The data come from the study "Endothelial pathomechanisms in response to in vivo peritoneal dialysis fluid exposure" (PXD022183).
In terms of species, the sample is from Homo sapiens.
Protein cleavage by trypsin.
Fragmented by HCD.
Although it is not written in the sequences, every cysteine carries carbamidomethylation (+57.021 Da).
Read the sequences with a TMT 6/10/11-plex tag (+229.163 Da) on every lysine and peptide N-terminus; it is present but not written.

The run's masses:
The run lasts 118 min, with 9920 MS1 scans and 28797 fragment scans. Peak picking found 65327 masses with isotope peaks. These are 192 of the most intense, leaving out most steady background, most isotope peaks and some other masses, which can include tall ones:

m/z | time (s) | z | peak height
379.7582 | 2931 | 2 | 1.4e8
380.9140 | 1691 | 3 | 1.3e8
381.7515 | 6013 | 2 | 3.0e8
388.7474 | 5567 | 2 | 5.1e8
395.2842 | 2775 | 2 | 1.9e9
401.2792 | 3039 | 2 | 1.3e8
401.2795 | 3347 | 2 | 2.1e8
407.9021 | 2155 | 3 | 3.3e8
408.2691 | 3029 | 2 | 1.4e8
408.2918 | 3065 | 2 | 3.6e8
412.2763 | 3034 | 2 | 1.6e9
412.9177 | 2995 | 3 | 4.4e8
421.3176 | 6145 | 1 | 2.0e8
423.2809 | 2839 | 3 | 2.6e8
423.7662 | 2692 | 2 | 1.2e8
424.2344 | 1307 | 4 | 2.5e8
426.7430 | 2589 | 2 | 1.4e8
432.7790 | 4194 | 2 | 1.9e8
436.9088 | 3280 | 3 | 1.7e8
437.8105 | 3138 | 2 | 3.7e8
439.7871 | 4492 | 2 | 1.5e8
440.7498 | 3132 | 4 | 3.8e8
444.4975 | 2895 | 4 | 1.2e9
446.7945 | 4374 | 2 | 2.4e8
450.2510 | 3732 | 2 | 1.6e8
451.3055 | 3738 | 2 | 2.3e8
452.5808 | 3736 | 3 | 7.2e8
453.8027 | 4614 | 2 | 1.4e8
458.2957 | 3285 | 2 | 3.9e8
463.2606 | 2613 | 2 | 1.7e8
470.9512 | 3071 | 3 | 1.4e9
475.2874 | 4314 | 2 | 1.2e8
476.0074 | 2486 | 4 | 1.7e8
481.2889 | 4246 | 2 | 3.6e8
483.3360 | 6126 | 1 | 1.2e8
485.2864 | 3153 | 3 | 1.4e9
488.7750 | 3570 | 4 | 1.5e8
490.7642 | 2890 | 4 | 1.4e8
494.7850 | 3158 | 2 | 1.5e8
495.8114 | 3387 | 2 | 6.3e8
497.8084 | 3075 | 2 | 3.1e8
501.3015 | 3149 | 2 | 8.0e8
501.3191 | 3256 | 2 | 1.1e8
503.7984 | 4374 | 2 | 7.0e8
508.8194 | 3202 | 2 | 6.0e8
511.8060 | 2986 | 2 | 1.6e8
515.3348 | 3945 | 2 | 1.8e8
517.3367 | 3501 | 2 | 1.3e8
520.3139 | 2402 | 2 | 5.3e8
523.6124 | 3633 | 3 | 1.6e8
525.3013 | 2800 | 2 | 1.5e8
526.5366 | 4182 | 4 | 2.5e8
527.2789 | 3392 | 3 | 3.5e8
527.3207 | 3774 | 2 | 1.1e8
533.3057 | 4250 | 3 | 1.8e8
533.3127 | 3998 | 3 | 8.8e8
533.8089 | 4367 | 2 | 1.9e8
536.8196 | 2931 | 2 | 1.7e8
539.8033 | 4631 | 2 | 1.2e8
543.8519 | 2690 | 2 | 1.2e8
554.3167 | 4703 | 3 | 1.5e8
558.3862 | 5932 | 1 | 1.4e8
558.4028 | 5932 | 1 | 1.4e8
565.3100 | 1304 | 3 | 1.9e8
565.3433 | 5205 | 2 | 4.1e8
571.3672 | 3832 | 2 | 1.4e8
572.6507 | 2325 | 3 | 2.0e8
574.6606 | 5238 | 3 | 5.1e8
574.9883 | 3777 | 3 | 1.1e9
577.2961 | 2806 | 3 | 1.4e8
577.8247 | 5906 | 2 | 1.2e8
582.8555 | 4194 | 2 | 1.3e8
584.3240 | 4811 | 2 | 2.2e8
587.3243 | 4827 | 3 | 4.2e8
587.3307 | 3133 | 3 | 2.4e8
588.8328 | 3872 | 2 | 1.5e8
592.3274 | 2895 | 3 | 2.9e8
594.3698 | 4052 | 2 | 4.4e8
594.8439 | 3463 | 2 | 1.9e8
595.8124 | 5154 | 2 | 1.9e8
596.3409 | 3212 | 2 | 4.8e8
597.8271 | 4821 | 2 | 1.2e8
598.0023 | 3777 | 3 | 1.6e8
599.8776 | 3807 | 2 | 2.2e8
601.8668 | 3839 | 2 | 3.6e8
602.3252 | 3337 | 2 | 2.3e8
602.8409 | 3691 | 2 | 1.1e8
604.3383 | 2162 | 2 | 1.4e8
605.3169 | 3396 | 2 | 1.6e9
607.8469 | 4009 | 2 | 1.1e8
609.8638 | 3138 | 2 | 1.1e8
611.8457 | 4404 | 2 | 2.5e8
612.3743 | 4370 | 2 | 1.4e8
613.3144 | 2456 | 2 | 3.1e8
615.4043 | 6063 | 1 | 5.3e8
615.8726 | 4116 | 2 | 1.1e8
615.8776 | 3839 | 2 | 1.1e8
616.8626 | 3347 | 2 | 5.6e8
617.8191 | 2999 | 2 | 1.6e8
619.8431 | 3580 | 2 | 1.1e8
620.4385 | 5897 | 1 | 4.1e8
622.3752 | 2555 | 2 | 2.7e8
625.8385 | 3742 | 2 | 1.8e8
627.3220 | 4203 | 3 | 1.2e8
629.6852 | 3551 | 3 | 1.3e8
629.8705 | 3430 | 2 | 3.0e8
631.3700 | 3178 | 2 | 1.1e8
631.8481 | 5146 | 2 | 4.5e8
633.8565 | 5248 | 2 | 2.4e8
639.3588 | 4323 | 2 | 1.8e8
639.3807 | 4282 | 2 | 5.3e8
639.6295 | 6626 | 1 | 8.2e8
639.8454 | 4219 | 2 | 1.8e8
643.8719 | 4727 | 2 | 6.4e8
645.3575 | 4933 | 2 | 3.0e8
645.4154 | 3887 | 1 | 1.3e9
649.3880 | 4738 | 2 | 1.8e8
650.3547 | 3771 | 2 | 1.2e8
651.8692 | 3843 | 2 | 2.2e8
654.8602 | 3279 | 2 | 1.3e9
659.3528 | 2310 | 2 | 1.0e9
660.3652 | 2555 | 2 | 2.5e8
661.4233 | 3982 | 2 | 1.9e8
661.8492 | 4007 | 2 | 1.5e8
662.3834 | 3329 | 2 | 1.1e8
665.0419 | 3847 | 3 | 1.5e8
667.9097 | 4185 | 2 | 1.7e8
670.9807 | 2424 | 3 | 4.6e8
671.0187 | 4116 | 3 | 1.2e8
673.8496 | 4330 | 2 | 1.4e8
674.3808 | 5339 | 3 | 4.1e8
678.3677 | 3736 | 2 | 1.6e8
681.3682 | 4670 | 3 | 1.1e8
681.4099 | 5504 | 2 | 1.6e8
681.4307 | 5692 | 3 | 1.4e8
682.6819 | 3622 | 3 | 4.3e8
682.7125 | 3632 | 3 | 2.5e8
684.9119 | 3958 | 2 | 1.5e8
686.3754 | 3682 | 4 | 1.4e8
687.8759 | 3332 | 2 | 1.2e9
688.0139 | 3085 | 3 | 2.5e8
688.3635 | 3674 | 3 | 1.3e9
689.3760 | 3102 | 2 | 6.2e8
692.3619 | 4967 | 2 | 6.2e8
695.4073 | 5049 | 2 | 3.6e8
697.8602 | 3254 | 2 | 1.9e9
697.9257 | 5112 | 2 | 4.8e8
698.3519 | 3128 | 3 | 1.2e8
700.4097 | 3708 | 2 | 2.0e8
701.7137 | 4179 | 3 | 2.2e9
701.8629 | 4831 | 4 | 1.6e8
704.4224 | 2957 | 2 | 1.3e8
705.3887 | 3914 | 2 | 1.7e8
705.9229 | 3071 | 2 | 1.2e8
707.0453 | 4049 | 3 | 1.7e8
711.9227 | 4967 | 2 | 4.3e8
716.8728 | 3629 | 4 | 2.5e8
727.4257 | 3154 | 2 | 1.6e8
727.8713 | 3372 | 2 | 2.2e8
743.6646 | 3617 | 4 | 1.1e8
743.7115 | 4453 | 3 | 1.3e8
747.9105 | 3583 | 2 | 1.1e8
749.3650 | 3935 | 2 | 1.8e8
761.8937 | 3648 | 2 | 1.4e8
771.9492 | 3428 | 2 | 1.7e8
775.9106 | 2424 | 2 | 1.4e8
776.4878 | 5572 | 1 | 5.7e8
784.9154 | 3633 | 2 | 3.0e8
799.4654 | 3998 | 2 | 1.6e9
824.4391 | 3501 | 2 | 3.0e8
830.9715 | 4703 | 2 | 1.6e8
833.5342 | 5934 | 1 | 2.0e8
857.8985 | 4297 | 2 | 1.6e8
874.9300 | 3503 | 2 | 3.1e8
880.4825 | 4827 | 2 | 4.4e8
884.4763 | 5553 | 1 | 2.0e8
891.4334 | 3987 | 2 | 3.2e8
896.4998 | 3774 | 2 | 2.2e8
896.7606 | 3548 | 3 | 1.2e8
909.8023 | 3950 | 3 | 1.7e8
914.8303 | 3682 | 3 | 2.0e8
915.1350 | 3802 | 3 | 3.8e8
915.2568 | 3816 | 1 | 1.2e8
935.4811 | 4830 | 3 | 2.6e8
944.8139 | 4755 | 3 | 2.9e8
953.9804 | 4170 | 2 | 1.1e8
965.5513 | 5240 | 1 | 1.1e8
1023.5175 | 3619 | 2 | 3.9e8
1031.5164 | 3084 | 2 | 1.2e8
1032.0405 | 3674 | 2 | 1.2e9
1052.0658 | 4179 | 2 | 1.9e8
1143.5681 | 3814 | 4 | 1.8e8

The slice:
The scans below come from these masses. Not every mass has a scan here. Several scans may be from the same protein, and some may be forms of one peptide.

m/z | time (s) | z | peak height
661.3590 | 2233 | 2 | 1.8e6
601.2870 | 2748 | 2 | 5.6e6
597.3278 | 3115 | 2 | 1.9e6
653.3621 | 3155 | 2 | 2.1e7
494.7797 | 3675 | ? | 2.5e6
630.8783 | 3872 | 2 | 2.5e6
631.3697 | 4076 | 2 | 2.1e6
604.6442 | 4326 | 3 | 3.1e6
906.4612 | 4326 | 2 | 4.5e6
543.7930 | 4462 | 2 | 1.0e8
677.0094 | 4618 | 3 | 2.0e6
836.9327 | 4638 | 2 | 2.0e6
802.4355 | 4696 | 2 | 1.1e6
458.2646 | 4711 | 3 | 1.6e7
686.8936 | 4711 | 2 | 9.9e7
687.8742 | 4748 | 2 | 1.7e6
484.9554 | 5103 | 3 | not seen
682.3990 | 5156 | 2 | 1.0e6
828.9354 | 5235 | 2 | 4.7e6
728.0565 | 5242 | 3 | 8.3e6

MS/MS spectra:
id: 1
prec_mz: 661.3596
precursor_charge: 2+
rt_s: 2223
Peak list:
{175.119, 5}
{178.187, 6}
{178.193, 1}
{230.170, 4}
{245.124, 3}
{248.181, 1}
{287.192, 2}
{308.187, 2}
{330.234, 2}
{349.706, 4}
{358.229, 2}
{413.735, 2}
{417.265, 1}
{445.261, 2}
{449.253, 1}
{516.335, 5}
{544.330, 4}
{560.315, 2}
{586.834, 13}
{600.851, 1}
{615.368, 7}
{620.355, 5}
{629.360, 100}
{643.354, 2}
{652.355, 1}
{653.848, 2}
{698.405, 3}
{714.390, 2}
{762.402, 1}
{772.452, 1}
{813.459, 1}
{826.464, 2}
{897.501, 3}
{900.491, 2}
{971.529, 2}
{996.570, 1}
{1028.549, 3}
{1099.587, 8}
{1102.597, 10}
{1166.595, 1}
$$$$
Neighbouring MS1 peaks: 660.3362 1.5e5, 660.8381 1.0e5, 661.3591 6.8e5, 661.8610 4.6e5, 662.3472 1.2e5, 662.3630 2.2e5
Fragment annotation: 175.119 [y1], 560.315 [y5], 287.192 [b1], 358.229 [b2], 445.261 [b3], 544.330 [b4], 615.368 [b5], 762.402 [b6], 245.124 [y2-17], 643.354 [y6-64], 714.390 [y7-64], 813.459 [y8-64], 900.491 [y9-64], 971.529 [y10-64], 698.405 [b6-64], 826.464 [b7-64], 897.501 [b8-64], 996.570 [b9-64], 330.234 [a2], 417.265 [a3], 516.335 [a4], 629.360 [precursor-64^2+], 652.355 [precursor-18^2+], 230.170 [whole tag]
Top hit: GASVAM[+15.9949]QAVSR
Reliability: fairly confident
Source protein: Perilipin-1 (PLIN1, O60240)

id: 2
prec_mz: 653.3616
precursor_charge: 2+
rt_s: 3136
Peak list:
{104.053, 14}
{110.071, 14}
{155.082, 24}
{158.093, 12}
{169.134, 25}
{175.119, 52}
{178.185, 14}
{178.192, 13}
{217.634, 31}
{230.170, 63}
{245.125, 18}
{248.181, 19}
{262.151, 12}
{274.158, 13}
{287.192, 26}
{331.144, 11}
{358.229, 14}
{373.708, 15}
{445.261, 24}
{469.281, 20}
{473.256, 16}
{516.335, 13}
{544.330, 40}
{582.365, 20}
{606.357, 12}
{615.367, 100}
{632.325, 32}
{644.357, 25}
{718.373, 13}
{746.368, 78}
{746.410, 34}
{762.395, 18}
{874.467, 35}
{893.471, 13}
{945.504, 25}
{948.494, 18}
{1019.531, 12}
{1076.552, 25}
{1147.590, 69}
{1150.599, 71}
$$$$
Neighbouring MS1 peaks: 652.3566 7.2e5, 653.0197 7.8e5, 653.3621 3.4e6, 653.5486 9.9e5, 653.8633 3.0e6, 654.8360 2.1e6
Against scan 1, the neutral mass is about 16.00 Da lighter. Recurring here: that scan's b1, b2, b3, b4, b5 and y1. Moved by the same mass: scan 1's b6 to 746.410.
Fragment annotation: 175.119 [y1], 262.151 [y2], 762.395 [y7], 948.494 [y9], 1019.531 [y10], 287.192 [b1], 358.229 [b2], 445.261 [b3], 544.330 [b4], 615.367 [b5], 746.410 [b6], 874.467 [b7], 945.504 [b8], 158.093 [y1-17], 245.125 [y2-17], 516.335 [a4], 644.357 [precursor-18^2+], 331.144 [internal AMQ], 104.053 [immonium M], 230.170 [whole tag]
Top hit: GASVAMQAVSR
Reliability: confident
Source protein: Perilipin-1 (PLIN1, O60240)

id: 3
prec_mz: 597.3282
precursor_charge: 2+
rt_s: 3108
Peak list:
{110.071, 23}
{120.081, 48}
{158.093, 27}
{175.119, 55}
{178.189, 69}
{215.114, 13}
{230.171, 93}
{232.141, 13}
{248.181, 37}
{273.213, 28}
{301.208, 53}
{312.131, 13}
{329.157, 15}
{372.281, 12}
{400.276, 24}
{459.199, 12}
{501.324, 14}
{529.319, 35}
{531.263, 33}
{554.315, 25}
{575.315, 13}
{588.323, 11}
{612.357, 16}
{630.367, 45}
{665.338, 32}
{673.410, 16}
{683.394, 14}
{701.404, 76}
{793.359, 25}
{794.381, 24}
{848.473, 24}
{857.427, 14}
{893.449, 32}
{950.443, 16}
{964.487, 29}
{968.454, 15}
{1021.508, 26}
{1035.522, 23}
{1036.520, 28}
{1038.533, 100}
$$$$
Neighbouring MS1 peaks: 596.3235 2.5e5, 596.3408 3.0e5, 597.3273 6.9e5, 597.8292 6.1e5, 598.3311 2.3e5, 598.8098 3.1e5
Fragment annotation: 175.119 [y1], 232.141 [y2], 665.338 [y6], 794.381 [y7], 893.449 [y8], 301.208 [b1], 400.276 [b2], 529.319 [b3], 630.367 [b4], 701.404 [b5], 848.473 [b6], 158.093 [y1-17], 215.114 [y2-17], 329.157 [y3-17], 612.357 [b4-18], 683.394 [b5-18], 273.213 [a1], 372.281 [a2], 501.324 [a3], 673.410 [a5], 588.323 [precursor-18^2+], 120.081 [immonium F], 230.171 [whole tag]
Top hit: AVETAFNGR
Reliability: confident
Source protein: EMILIN-1 (EMILIN1, Q9Y6C2)

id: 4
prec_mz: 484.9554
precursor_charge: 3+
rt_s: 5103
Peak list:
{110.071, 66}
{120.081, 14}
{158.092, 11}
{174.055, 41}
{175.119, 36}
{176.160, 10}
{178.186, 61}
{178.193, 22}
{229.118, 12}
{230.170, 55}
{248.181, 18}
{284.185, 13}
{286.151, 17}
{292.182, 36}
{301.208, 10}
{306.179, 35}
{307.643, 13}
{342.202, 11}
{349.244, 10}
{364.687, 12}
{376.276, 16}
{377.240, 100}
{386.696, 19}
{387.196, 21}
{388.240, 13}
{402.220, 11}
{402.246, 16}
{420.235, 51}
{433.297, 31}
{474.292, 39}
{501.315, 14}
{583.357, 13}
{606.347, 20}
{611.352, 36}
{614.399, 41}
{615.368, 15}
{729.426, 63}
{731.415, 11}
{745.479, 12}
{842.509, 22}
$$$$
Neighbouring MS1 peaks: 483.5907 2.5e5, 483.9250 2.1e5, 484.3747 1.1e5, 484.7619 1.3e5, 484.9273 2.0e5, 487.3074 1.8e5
Fragment annotation: 175.119 [y1], 402.246 [y3], 501.315 [y4], 614.399 [y5], 729.426 [y6], 842.509 [y7], 377.240 [b1], 474.292 [b2], 611.352 [b3], 306.179 [b3^2+], 420.235 [b5^2+], 158.092 [y1-17], 286.151 [y2-17], 349.244 [a1], 583.357 [a3], 229.118 [internal ID], 342.202 [internal IDL], 110.071 [immonium H], 120.081 [immonium F], 230.170 [whole tag]
Top hit: FPHIDLVVQR
Reliability: confident
Source protein: Protein Niban 1 (NIBAN1, Q9BZQ8)

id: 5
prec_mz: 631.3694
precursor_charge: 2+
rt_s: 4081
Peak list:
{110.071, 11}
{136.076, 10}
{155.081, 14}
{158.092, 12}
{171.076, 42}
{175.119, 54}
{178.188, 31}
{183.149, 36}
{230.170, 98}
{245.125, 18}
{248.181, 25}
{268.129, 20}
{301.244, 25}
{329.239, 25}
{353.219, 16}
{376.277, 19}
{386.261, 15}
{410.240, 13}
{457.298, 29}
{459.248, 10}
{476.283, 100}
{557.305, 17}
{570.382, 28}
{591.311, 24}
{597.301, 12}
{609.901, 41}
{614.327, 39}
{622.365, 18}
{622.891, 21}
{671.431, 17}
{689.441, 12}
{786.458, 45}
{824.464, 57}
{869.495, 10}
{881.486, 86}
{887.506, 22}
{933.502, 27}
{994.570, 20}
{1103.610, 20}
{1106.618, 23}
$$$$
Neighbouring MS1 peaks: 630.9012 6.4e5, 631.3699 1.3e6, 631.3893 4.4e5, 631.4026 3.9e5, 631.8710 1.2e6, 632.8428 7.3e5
Fragment annotation: 175.119 [y1], 476.283 [y4], 591.311 [y5], 933.502 [y9], 329.239 [b1], 386.261 [b2], 457.298 [b3], 570.382 [b4], 671.431 [b5], 786.458 [b6], 887.506 [b7], 158.092 [y1-17], 245.125 [y2-17], 869.495 [b7-18], 301.244 [a1], 622.365 [precursor-18^2+], 230.170 [whole tag]
Top hit: VGALTN[+0.9840]TLSR
Reliability: confident
Source protein: Perilipin-1 (PLIN1, O60240)

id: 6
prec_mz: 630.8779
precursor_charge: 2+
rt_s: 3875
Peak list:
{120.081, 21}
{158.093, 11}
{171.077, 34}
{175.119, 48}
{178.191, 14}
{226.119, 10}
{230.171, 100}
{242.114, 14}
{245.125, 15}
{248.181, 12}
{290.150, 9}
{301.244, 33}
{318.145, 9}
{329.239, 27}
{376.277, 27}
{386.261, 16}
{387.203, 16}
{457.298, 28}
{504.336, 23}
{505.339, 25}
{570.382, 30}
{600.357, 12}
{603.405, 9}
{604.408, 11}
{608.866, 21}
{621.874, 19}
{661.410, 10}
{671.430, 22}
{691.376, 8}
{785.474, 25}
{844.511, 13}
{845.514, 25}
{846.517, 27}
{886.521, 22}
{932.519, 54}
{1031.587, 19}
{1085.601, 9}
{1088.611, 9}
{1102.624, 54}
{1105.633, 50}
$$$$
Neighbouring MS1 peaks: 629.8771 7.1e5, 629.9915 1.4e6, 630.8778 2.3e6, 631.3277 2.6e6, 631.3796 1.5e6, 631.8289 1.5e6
Relative to scan 5, this peptide measures about 0.98 Da lighter. The peaks in common include scan 5's b1, b2, b3, b4, b5 and y1. Moved by the same mass: scan 5's b6 to 785.474, b7 to 886.521, y9 to 932.519.
Fragment annotation: 175.119 [y1], 691.376 [y6], 932.519 [y9], 329.239 [b1], 386.261 [b2], 457.298 [b3], 570.382 [b4], 671.430 [b5], 785.474 [b6], 886.521 [b7], 158.093 [y1-17], 245.125 [y2-17], 301.244 [a1], 621.874 [precursor-18^2+], 230.171 [whole tag]
Top hit: VGALTNTLSR
Reliability: confident
Source protein: Perilipin-1 (PLIN1, O60240)

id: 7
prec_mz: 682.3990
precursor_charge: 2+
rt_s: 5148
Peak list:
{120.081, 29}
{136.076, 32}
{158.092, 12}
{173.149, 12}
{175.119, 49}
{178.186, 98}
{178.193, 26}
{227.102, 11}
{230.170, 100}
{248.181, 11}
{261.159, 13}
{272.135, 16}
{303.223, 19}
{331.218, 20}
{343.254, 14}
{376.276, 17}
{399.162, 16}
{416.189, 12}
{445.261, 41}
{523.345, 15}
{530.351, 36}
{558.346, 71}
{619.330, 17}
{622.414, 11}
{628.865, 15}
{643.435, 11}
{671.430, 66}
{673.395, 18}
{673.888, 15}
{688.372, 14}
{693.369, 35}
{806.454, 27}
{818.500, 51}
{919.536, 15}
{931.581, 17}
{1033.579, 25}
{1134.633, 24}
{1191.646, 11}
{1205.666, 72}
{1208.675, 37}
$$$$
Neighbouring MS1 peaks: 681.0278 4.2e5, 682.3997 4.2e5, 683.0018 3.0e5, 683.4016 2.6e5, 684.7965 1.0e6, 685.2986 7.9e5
Fragment annotation: 175.119 [y1], 693.369 [y6], 806.454 [y7], 919.536 [y8], 1033.579 [y9], 331.218 [b1], 445.261 [b2], 558.346 [b3], 671.430 [b4], 818.500 [b5], 931.581 [b6], 158.092 [y1-17], 272.135 [y2-17], 416.189 [y4-17], 303.223 [a1], 530.351 [a3], 643.435 [a4], 673.395 [precursor-18^2+], 673.888 [precursor-17^2+], 261.159 [internal IF], 120.081 [immonium F], 230.170 [whole tag]
Top hit: TNLIFLSGNR
Reliability: confident
Source protein: Alanyl-tRNA editing protein Aarsd1 (AARSD1, Q9BTE6)

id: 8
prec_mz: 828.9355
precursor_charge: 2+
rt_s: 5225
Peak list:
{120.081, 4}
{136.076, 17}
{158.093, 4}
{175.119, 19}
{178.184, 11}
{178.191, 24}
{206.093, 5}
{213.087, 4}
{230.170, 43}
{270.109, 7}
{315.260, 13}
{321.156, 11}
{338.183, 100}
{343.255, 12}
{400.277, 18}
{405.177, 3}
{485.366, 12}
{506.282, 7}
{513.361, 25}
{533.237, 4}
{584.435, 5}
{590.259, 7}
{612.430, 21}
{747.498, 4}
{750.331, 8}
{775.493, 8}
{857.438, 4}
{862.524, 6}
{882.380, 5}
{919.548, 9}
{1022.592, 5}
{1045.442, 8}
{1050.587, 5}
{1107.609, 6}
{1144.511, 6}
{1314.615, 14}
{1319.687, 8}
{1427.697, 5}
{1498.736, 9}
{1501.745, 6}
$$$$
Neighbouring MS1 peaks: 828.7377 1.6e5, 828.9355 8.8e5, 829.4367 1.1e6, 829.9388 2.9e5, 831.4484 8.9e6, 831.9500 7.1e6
Fragment annotation: 175.119 [y1], 338.183 [y2], 882.380 [y8], 1045.442 [y9], 1144.511 [y10], 1314.615 [y12], 343.255 [b1], 400.277 [b2], 513.361 [b3], 612.430 [b4], 775.493 [b5], 862.524 [b6], 919.548 [b7], 1050.587 [b8], 1107.609 [b9], 1319.687 [b11], 158.093 [y1-17], 321.156 [y2-17], 533.237 [y4-17], 590.259 [y5-17], 315.260 [a1], 485.366 [a3], 584.435 [a4], 747.498 [a5], 1022.592 [a8], 213.087 [internal PD], 270.109 [internal GPD], 136.076 [immonium Y], 230.170 [whole tag]
Top hit: IGLVYSGMGPDYR
Reliability: confident
Source protein: Proteasome subunit alpha type-2 (PSMA2, P25787)

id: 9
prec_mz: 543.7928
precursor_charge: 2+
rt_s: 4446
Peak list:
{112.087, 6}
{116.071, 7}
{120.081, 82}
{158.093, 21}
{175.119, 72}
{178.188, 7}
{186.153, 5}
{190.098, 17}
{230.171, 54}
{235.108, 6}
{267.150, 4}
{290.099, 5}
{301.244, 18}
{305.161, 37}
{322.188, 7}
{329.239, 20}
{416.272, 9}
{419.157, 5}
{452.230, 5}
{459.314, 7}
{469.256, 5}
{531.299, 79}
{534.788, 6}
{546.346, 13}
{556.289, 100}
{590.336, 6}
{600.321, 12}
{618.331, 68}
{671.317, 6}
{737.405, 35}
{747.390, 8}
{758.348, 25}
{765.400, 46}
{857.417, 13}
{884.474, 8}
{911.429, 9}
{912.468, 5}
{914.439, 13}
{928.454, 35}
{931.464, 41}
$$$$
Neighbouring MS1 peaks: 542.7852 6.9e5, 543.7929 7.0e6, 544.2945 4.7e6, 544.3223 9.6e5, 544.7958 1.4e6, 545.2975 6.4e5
Fragment annotation: 175.119 [y1], 322.188 [y2], 469.256 [y3], 556.289 [y4], 671.317 [y5], 758.348 [y6], 329.239 [b1], 416.272 [b2], 531.299 [b3], 618.331 [b4], 765.400 [b5], 912.468 [b6], 158.093 [y1-17], 305.161 [y2-17], 452.230 [y3-17], 600.321 [b4-18], 747.390 [b5-18], 301.244 [a1], 590.336 [a4], 737.405 [a5], 884.474 [a6], 534.788 [precursor-18^2+], 235.108 [internal SF], 290.099 [internal SDS], 112.087 [immonium R-17], 120.081 [immonium F], 230.171 [whole tag]
Top hit: VSDSFFR
Reliability: confident
Source protein: Perilipin-1 (PLIN1, O60240)

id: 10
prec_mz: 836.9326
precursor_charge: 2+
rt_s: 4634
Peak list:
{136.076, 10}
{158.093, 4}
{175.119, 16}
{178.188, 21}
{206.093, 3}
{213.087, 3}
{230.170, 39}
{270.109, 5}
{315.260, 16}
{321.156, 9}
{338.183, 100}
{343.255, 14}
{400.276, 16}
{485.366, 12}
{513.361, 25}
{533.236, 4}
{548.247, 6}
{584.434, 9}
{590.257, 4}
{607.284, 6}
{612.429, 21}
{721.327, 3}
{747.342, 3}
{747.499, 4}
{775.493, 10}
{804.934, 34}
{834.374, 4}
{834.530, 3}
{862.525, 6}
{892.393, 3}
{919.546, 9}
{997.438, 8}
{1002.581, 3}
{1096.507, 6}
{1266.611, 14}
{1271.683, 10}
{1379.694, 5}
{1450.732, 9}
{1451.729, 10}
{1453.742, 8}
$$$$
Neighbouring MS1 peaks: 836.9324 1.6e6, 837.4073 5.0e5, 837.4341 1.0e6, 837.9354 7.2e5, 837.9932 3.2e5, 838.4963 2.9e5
Compared with scan 8, the neutral mass is about 15.99 Da heavier. The peaks in common include that scan's b2, b3, b4, b5, b6, b7, y1 and y2.
Fragment annotation: 175.119 [y1], 338.183 [y2], 607.284 [y5], 343.255 [b1], 400.276 [b2], 513.361 [b3], 612.429 [b4], 775.493 [b5], 862.525 [b6], 919.546 [b7], 158.093 [y1-17], 321.156 [y2-17], 533.236 [y4-17], 590.257 [y5-17], 747.342 [y7-64], 834.374 [y8-64], 997.438 [y9-64], 1096.507 [y10-64], 1266.611 [y12-64], 1002.581 [b8-64], 1271.683 [b11-64], 315.260 [a1], 485.366 [a3], 584.434 [a4], 747.499 [a5], 834.530 [a6], 804.934 [precursor-64^2+], 213.087 [internal PD], 270.109 [internal GPD], 136.076 [immonium Y], 230.170 [whole tag]
Top hit: IGLVYSGM[+15.9949]GPDYR
Reliability: confident
Source protein: Proteasome subunit alpha type-2 (PSMA2, P25787)

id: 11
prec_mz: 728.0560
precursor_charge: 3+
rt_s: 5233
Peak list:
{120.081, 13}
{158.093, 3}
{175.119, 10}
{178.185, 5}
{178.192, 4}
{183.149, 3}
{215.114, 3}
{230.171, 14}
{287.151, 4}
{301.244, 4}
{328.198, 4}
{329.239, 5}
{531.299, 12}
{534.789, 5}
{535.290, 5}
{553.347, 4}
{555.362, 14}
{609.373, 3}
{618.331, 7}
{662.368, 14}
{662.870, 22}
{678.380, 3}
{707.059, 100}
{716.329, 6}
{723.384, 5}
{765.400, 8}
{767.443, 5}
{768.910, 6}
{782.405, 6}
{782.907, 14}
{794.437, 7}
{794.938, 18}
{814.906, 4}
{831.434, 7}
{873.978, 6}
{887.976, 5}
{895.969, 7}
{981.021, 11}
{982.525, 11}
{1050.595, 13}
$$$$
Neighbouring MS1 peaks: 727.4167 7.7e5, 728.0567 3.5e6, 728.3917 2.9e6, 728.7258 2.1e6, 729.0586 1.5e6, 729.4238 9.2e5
Against scan 9, this peptide measures about 1095.58 Da heavier. The peaks in common include that scan's b1, b3, b4, b5 and y1.
Fragment annotation: 175.119 [y1], 555.362 [y5], 831.434 [y7], 329.239 [b1], 531.299 [b3], 618.331 [b4], 765.400 [b5], 534.789 [b7^2+], 158.093 [y1-17], 215.114 [y2-17], 328.198 [y3-17], 767.443 [y7-64], 1050.595 [y10-64], 301.244 [a1], 120.081 [immonium F], 230.171 [whole tag], 535.290 [b7^2+ 13C]
Top hit: VSDSFFRPSVM[+15.9949]EPILGR
Reliability: confident
Source protein: Perilipin-1 (PLIN1, O60240)

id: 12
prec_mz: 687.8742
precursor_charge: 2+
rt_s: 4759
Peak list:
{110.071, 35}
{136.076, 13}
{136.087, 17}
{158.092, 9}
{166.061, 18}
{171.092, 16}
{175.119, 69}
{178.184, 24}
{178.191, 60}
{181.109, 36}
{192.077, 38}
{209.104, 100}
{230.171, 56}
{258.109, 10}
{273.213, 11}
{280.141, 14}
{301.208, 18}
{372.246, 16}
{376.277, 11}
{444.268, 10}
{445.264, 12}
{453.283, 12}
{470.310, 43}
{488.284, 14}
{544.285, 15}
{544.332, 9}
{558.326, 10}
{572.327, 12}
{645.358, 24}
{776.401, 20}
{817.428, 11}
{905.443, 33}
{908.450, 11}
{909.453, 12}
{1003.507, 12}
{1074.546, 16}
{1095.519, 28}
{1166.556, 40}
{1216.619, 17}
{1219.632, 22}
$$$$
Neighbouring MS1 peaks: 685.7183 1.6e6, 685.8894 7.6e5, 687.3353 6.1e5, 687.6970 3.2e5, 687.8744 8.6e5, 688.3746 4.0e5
Fragment annotation: 175.119 [y1], 470.310 [y4], 817.428 [y7], 1003.507 [y8], 1074.546 [y9], 301.208 [b1], 372.246 [b2], 558.326 [b3], 645.358 [b4], 776.401 [b5], 905.443 [b6], 158.092 [y1-17], 453.283 [y4-17], 273.213 [a1], 230.171 [whole tag]
Top hit: AAWSMEPVVR
Reliability: confident
Source protein: Perilipin-1 (PLIN1, O60240)

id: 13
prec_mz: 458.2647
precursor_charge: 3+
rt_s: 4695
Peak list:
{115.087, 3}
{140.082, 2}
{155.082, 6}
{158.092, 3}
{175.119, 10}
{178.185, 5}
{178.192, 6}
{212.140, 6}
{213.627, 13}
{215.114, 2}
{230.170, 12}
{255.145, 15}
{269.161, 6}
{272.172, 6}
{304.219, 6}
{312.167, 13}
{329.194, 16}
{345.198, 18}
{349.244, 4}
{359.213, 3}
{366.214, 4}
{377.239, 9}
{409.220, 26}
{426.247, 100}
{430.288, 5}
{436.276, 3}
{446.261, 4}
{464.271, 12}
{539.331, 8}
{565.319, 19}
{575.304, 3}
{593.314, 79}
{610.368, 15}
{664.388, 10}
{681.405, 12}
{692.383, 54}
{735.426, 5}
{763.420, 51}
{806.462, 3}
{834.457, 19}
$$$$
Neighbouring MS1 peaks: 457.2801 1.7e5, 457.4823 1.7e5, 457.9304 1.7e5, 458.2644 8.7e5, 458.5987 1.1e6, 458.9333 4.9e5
Fragment annotation: 175.119 [y1], 272.172 [y2], 329.194 [y3], 426.247 [y4], 213.627 [y4^2+], 539.331 [y5], 610.368 [y6], 681.405 [y7], 377.239 [b1], 464.271 [b2], 593.314 [b3], 692.383 [b4], 763.420 [b5], 834.457 [b6], 158.092 [y1-17], 255.145 [y2-17], 312.167 [y3-17], 409.220 [y4-17], 446.261 [b2-18], 575.304 [b3-18], 349.244 [a1], 436.276 [a2], 565.319 [a3], 664.388 [a4], 735.426 [a5], 806.462 [a6], 155.082 [internal PG], 230.170 [whole tag]
Top hit: FSEVAALPGPR
Reliability: confident
Source protein: Perilipin-1 (PLIN1, O60240)

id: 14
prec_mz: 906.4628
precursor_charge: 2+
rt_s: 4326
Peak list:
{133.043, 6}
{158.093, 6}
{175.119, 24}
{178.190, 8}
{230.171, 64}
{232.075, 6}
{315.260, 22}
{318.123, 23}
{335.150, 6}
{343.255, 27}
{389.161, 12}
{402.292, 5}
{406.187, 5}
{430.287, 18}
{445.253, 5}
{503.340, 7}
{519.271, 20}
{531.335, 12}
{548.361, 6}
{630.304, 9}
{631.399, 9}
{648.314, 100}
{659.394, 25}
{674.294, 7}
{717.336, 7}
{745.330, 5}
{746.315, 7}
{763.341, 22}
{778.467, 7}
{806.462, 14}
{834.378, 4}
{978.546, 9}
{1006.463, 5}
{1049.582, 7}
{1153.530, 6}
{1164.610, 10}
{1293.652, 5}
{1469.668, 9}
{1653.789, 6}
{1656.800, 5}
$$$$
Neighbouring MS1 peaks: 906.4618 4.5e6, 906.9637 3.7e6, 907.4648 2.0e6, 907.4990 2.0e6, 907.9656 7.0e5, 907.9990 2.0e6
Fragment annotation: 175.119 [y1], 335.150 [y2], 406.187 [y3], 519.271 [y4], 648.314 [y5], 763.341 [y6], 834.378 [y7], 1006.463 [y9], 1153.530 [y10], 1469.668 [y13], 343.255 [b1], 430.287 [b2], 531.335 [b3], 659.394 [b4], 806.462 [b5], 978.546 [b7], 1049.582 [b8], 1164.610 [b9], 1293.652 [b10], 158.093 [y1-17], 318.123 [y2-17], 389.161 [y3-17], 630.304 [y5-18], 745.330 [y6-18], 746.315 [y6-17], 315.260 [a1], 402.292 [a2], 503.340 [a3], 631.399 [a4], 778.467 [a5], 232.075 [internal AC], 133.043 [immonium C(cam)], 230.171 [whole tag]
Top hit: LSTQFTAAN[+0.9840]ELACR
Reliability: confident
Source protein: Perilipin-1 (PLIN1, O60240)

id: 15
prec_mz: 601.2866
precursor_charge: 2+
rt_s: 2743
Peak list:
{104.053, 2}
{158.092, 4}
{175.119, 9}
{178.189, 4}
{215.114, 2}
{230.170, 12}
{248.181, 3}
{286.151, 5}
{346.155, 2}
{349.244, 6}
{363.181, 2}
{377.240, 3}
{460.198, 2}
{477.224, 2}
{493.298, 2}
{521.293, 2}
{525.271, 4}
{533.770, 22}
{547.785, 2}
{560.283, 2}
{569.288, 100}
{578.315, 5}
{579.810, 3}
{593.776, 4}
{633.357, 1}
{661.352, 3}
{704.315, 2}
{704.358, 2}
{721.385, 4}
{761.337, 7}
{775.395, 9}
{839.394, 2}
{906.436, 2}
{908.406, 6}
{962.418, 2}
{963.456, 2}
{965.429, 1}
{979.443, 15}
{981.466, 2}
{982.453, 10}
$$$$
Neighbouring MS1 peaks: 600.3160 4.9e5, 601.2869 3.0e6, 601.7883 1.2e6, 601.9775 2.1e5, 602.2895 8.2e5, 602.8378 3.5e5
Fragment annotation: 175.119 [y1], 363.181 [y3], 477.224 [y4], 377.240 [b1], 521.293 [b3], 578.315 [b4], 839.394 [b6], 158.092 [y1-17], 215.114 [y2-17], 346.155 [y3-17], 460.198 [y4-17], 704.315 [y7-64], 761.337 [y8-64], 661.352 [b5-64], 775.395 [b6-64], 906.436 [b7-64], 963.456 [b8-64], 349.244 [a1], 493.298 [a3], 569.288 [precursor-64^2+], 104.053 [immonium M], 230.170 [whole tag]
Top hit: FGSGM[+15.9949]NMGR
Reliability: confident
Source protein: Heterogeneous nuclear ribonucleoprotein M (HNRNPM, P52272)

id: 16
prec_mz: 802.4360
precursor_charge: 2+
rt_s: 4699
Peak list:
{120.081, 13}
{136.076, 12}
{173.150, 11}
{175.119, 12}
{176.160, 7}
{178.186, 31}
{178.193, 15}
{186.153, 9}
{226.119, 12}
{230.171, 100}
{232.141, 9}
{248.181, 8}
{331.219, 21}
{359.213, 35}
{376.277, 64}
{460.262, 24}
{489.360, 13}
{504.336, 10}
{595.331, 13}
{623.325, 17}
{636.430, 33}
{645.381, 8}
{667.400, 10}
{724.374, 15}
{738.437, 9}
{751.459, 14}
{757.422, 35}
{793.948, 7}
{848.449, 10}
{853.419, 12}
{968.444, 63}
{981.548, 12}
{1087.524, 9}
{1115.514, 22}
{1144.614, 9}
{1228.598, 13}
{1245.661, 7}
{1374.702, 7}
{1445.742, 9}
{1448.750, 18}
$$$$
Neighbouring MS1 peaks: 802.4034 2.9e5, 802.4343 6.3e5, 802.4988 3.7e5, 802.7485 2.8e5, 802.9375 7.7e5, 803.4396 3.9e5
Fragment annotation: 376.277 [y1], 489.360 [y2], 636.430 [y3], 751.459 [y4], 981.548 [y6], 1144.614 [y7], 1245.661 [y8], 359.213 [b1], 460.262 [b2], 623.325 [b3], 724.374 [b4], 853.419 [b5], 968.444 [b6], 1115.514 [b7], 1228.598 [b8], 331.219 [a1], 595.331 [a3], 1087.524 [a7], 120.081 [immonium F], 136.076 [immonium Y], 230.171 [whole tag]
Top hit: ETYTEDFIK
Reliability: confident
Source protein: Small ribosomal subunit protein uS9m (MRPS9, P82933)

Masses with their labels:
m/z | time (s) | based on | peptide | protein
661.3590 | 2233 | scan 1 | GASVAM[+15.9949]QAVSR | PLIN1
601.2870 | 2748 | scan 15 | FGSGM[+15.9949]NMGR | HNRNPM
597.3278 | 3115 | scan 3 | AVETAFNGR | EMILIN1
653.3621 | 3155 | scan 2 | GASVAMQAVSR | PLIN1
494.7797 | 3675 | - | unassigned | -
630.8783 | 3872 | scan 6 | VGALTNTLSR | PLIN1
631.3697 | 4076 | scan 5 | VGALTN[+0.9840]TLSR | PLIN1
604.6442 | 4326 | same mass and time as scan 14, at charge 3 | LSTQFTAAN[+0.9840]ELACR | PLIN1
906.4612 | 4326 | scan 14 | LSTQFTAAN[+0.9840]ELACR | PLIN1
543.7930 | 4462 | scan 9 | VSDSFFR | PLIN1
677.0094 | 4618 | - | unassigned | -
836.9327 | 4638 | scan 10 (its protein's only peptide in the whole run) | IGLVYSGM[+15.9949]GPDYR | PSMA2 (rests on one peptide)
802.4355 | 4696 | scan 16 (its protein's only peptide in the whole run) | ETYTEDFIK | MRPS9 (rests on one peptide)
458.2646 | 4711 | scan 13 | FSEVAALPGPR | PLIN1
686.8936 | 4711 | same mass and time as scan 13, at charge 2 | FSEVAALPGPR | PLIN1
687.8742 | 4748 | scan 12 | AAWSMEPVVR | PLIN1
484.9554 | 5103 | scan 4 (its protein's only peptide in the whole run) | FPHIDLVVQR | NIBAN1 (rests on one peptide)
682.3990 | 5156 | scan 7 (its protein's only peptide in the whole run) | TNLIFLSGNR | AARSD1 (rests on one peptide)
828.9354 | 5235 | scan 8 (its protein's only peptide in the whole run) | IGLVYSGMGPDYR | PSMA2 (rests on one peptide)
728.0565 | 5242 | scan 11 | VSDSFFRPSVM[+15.9949]EPILGR | PLIN1

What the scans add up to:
- Scans 1, 2, 5, 6, 9, 11, 12, 13 and 14: 7 peptides of Perilipin-1 (PLIN1, O60240). These scans cover residues 69-78, 80-93, 222-231, 264-274, 319-329 and 496-512 of its 522 residues.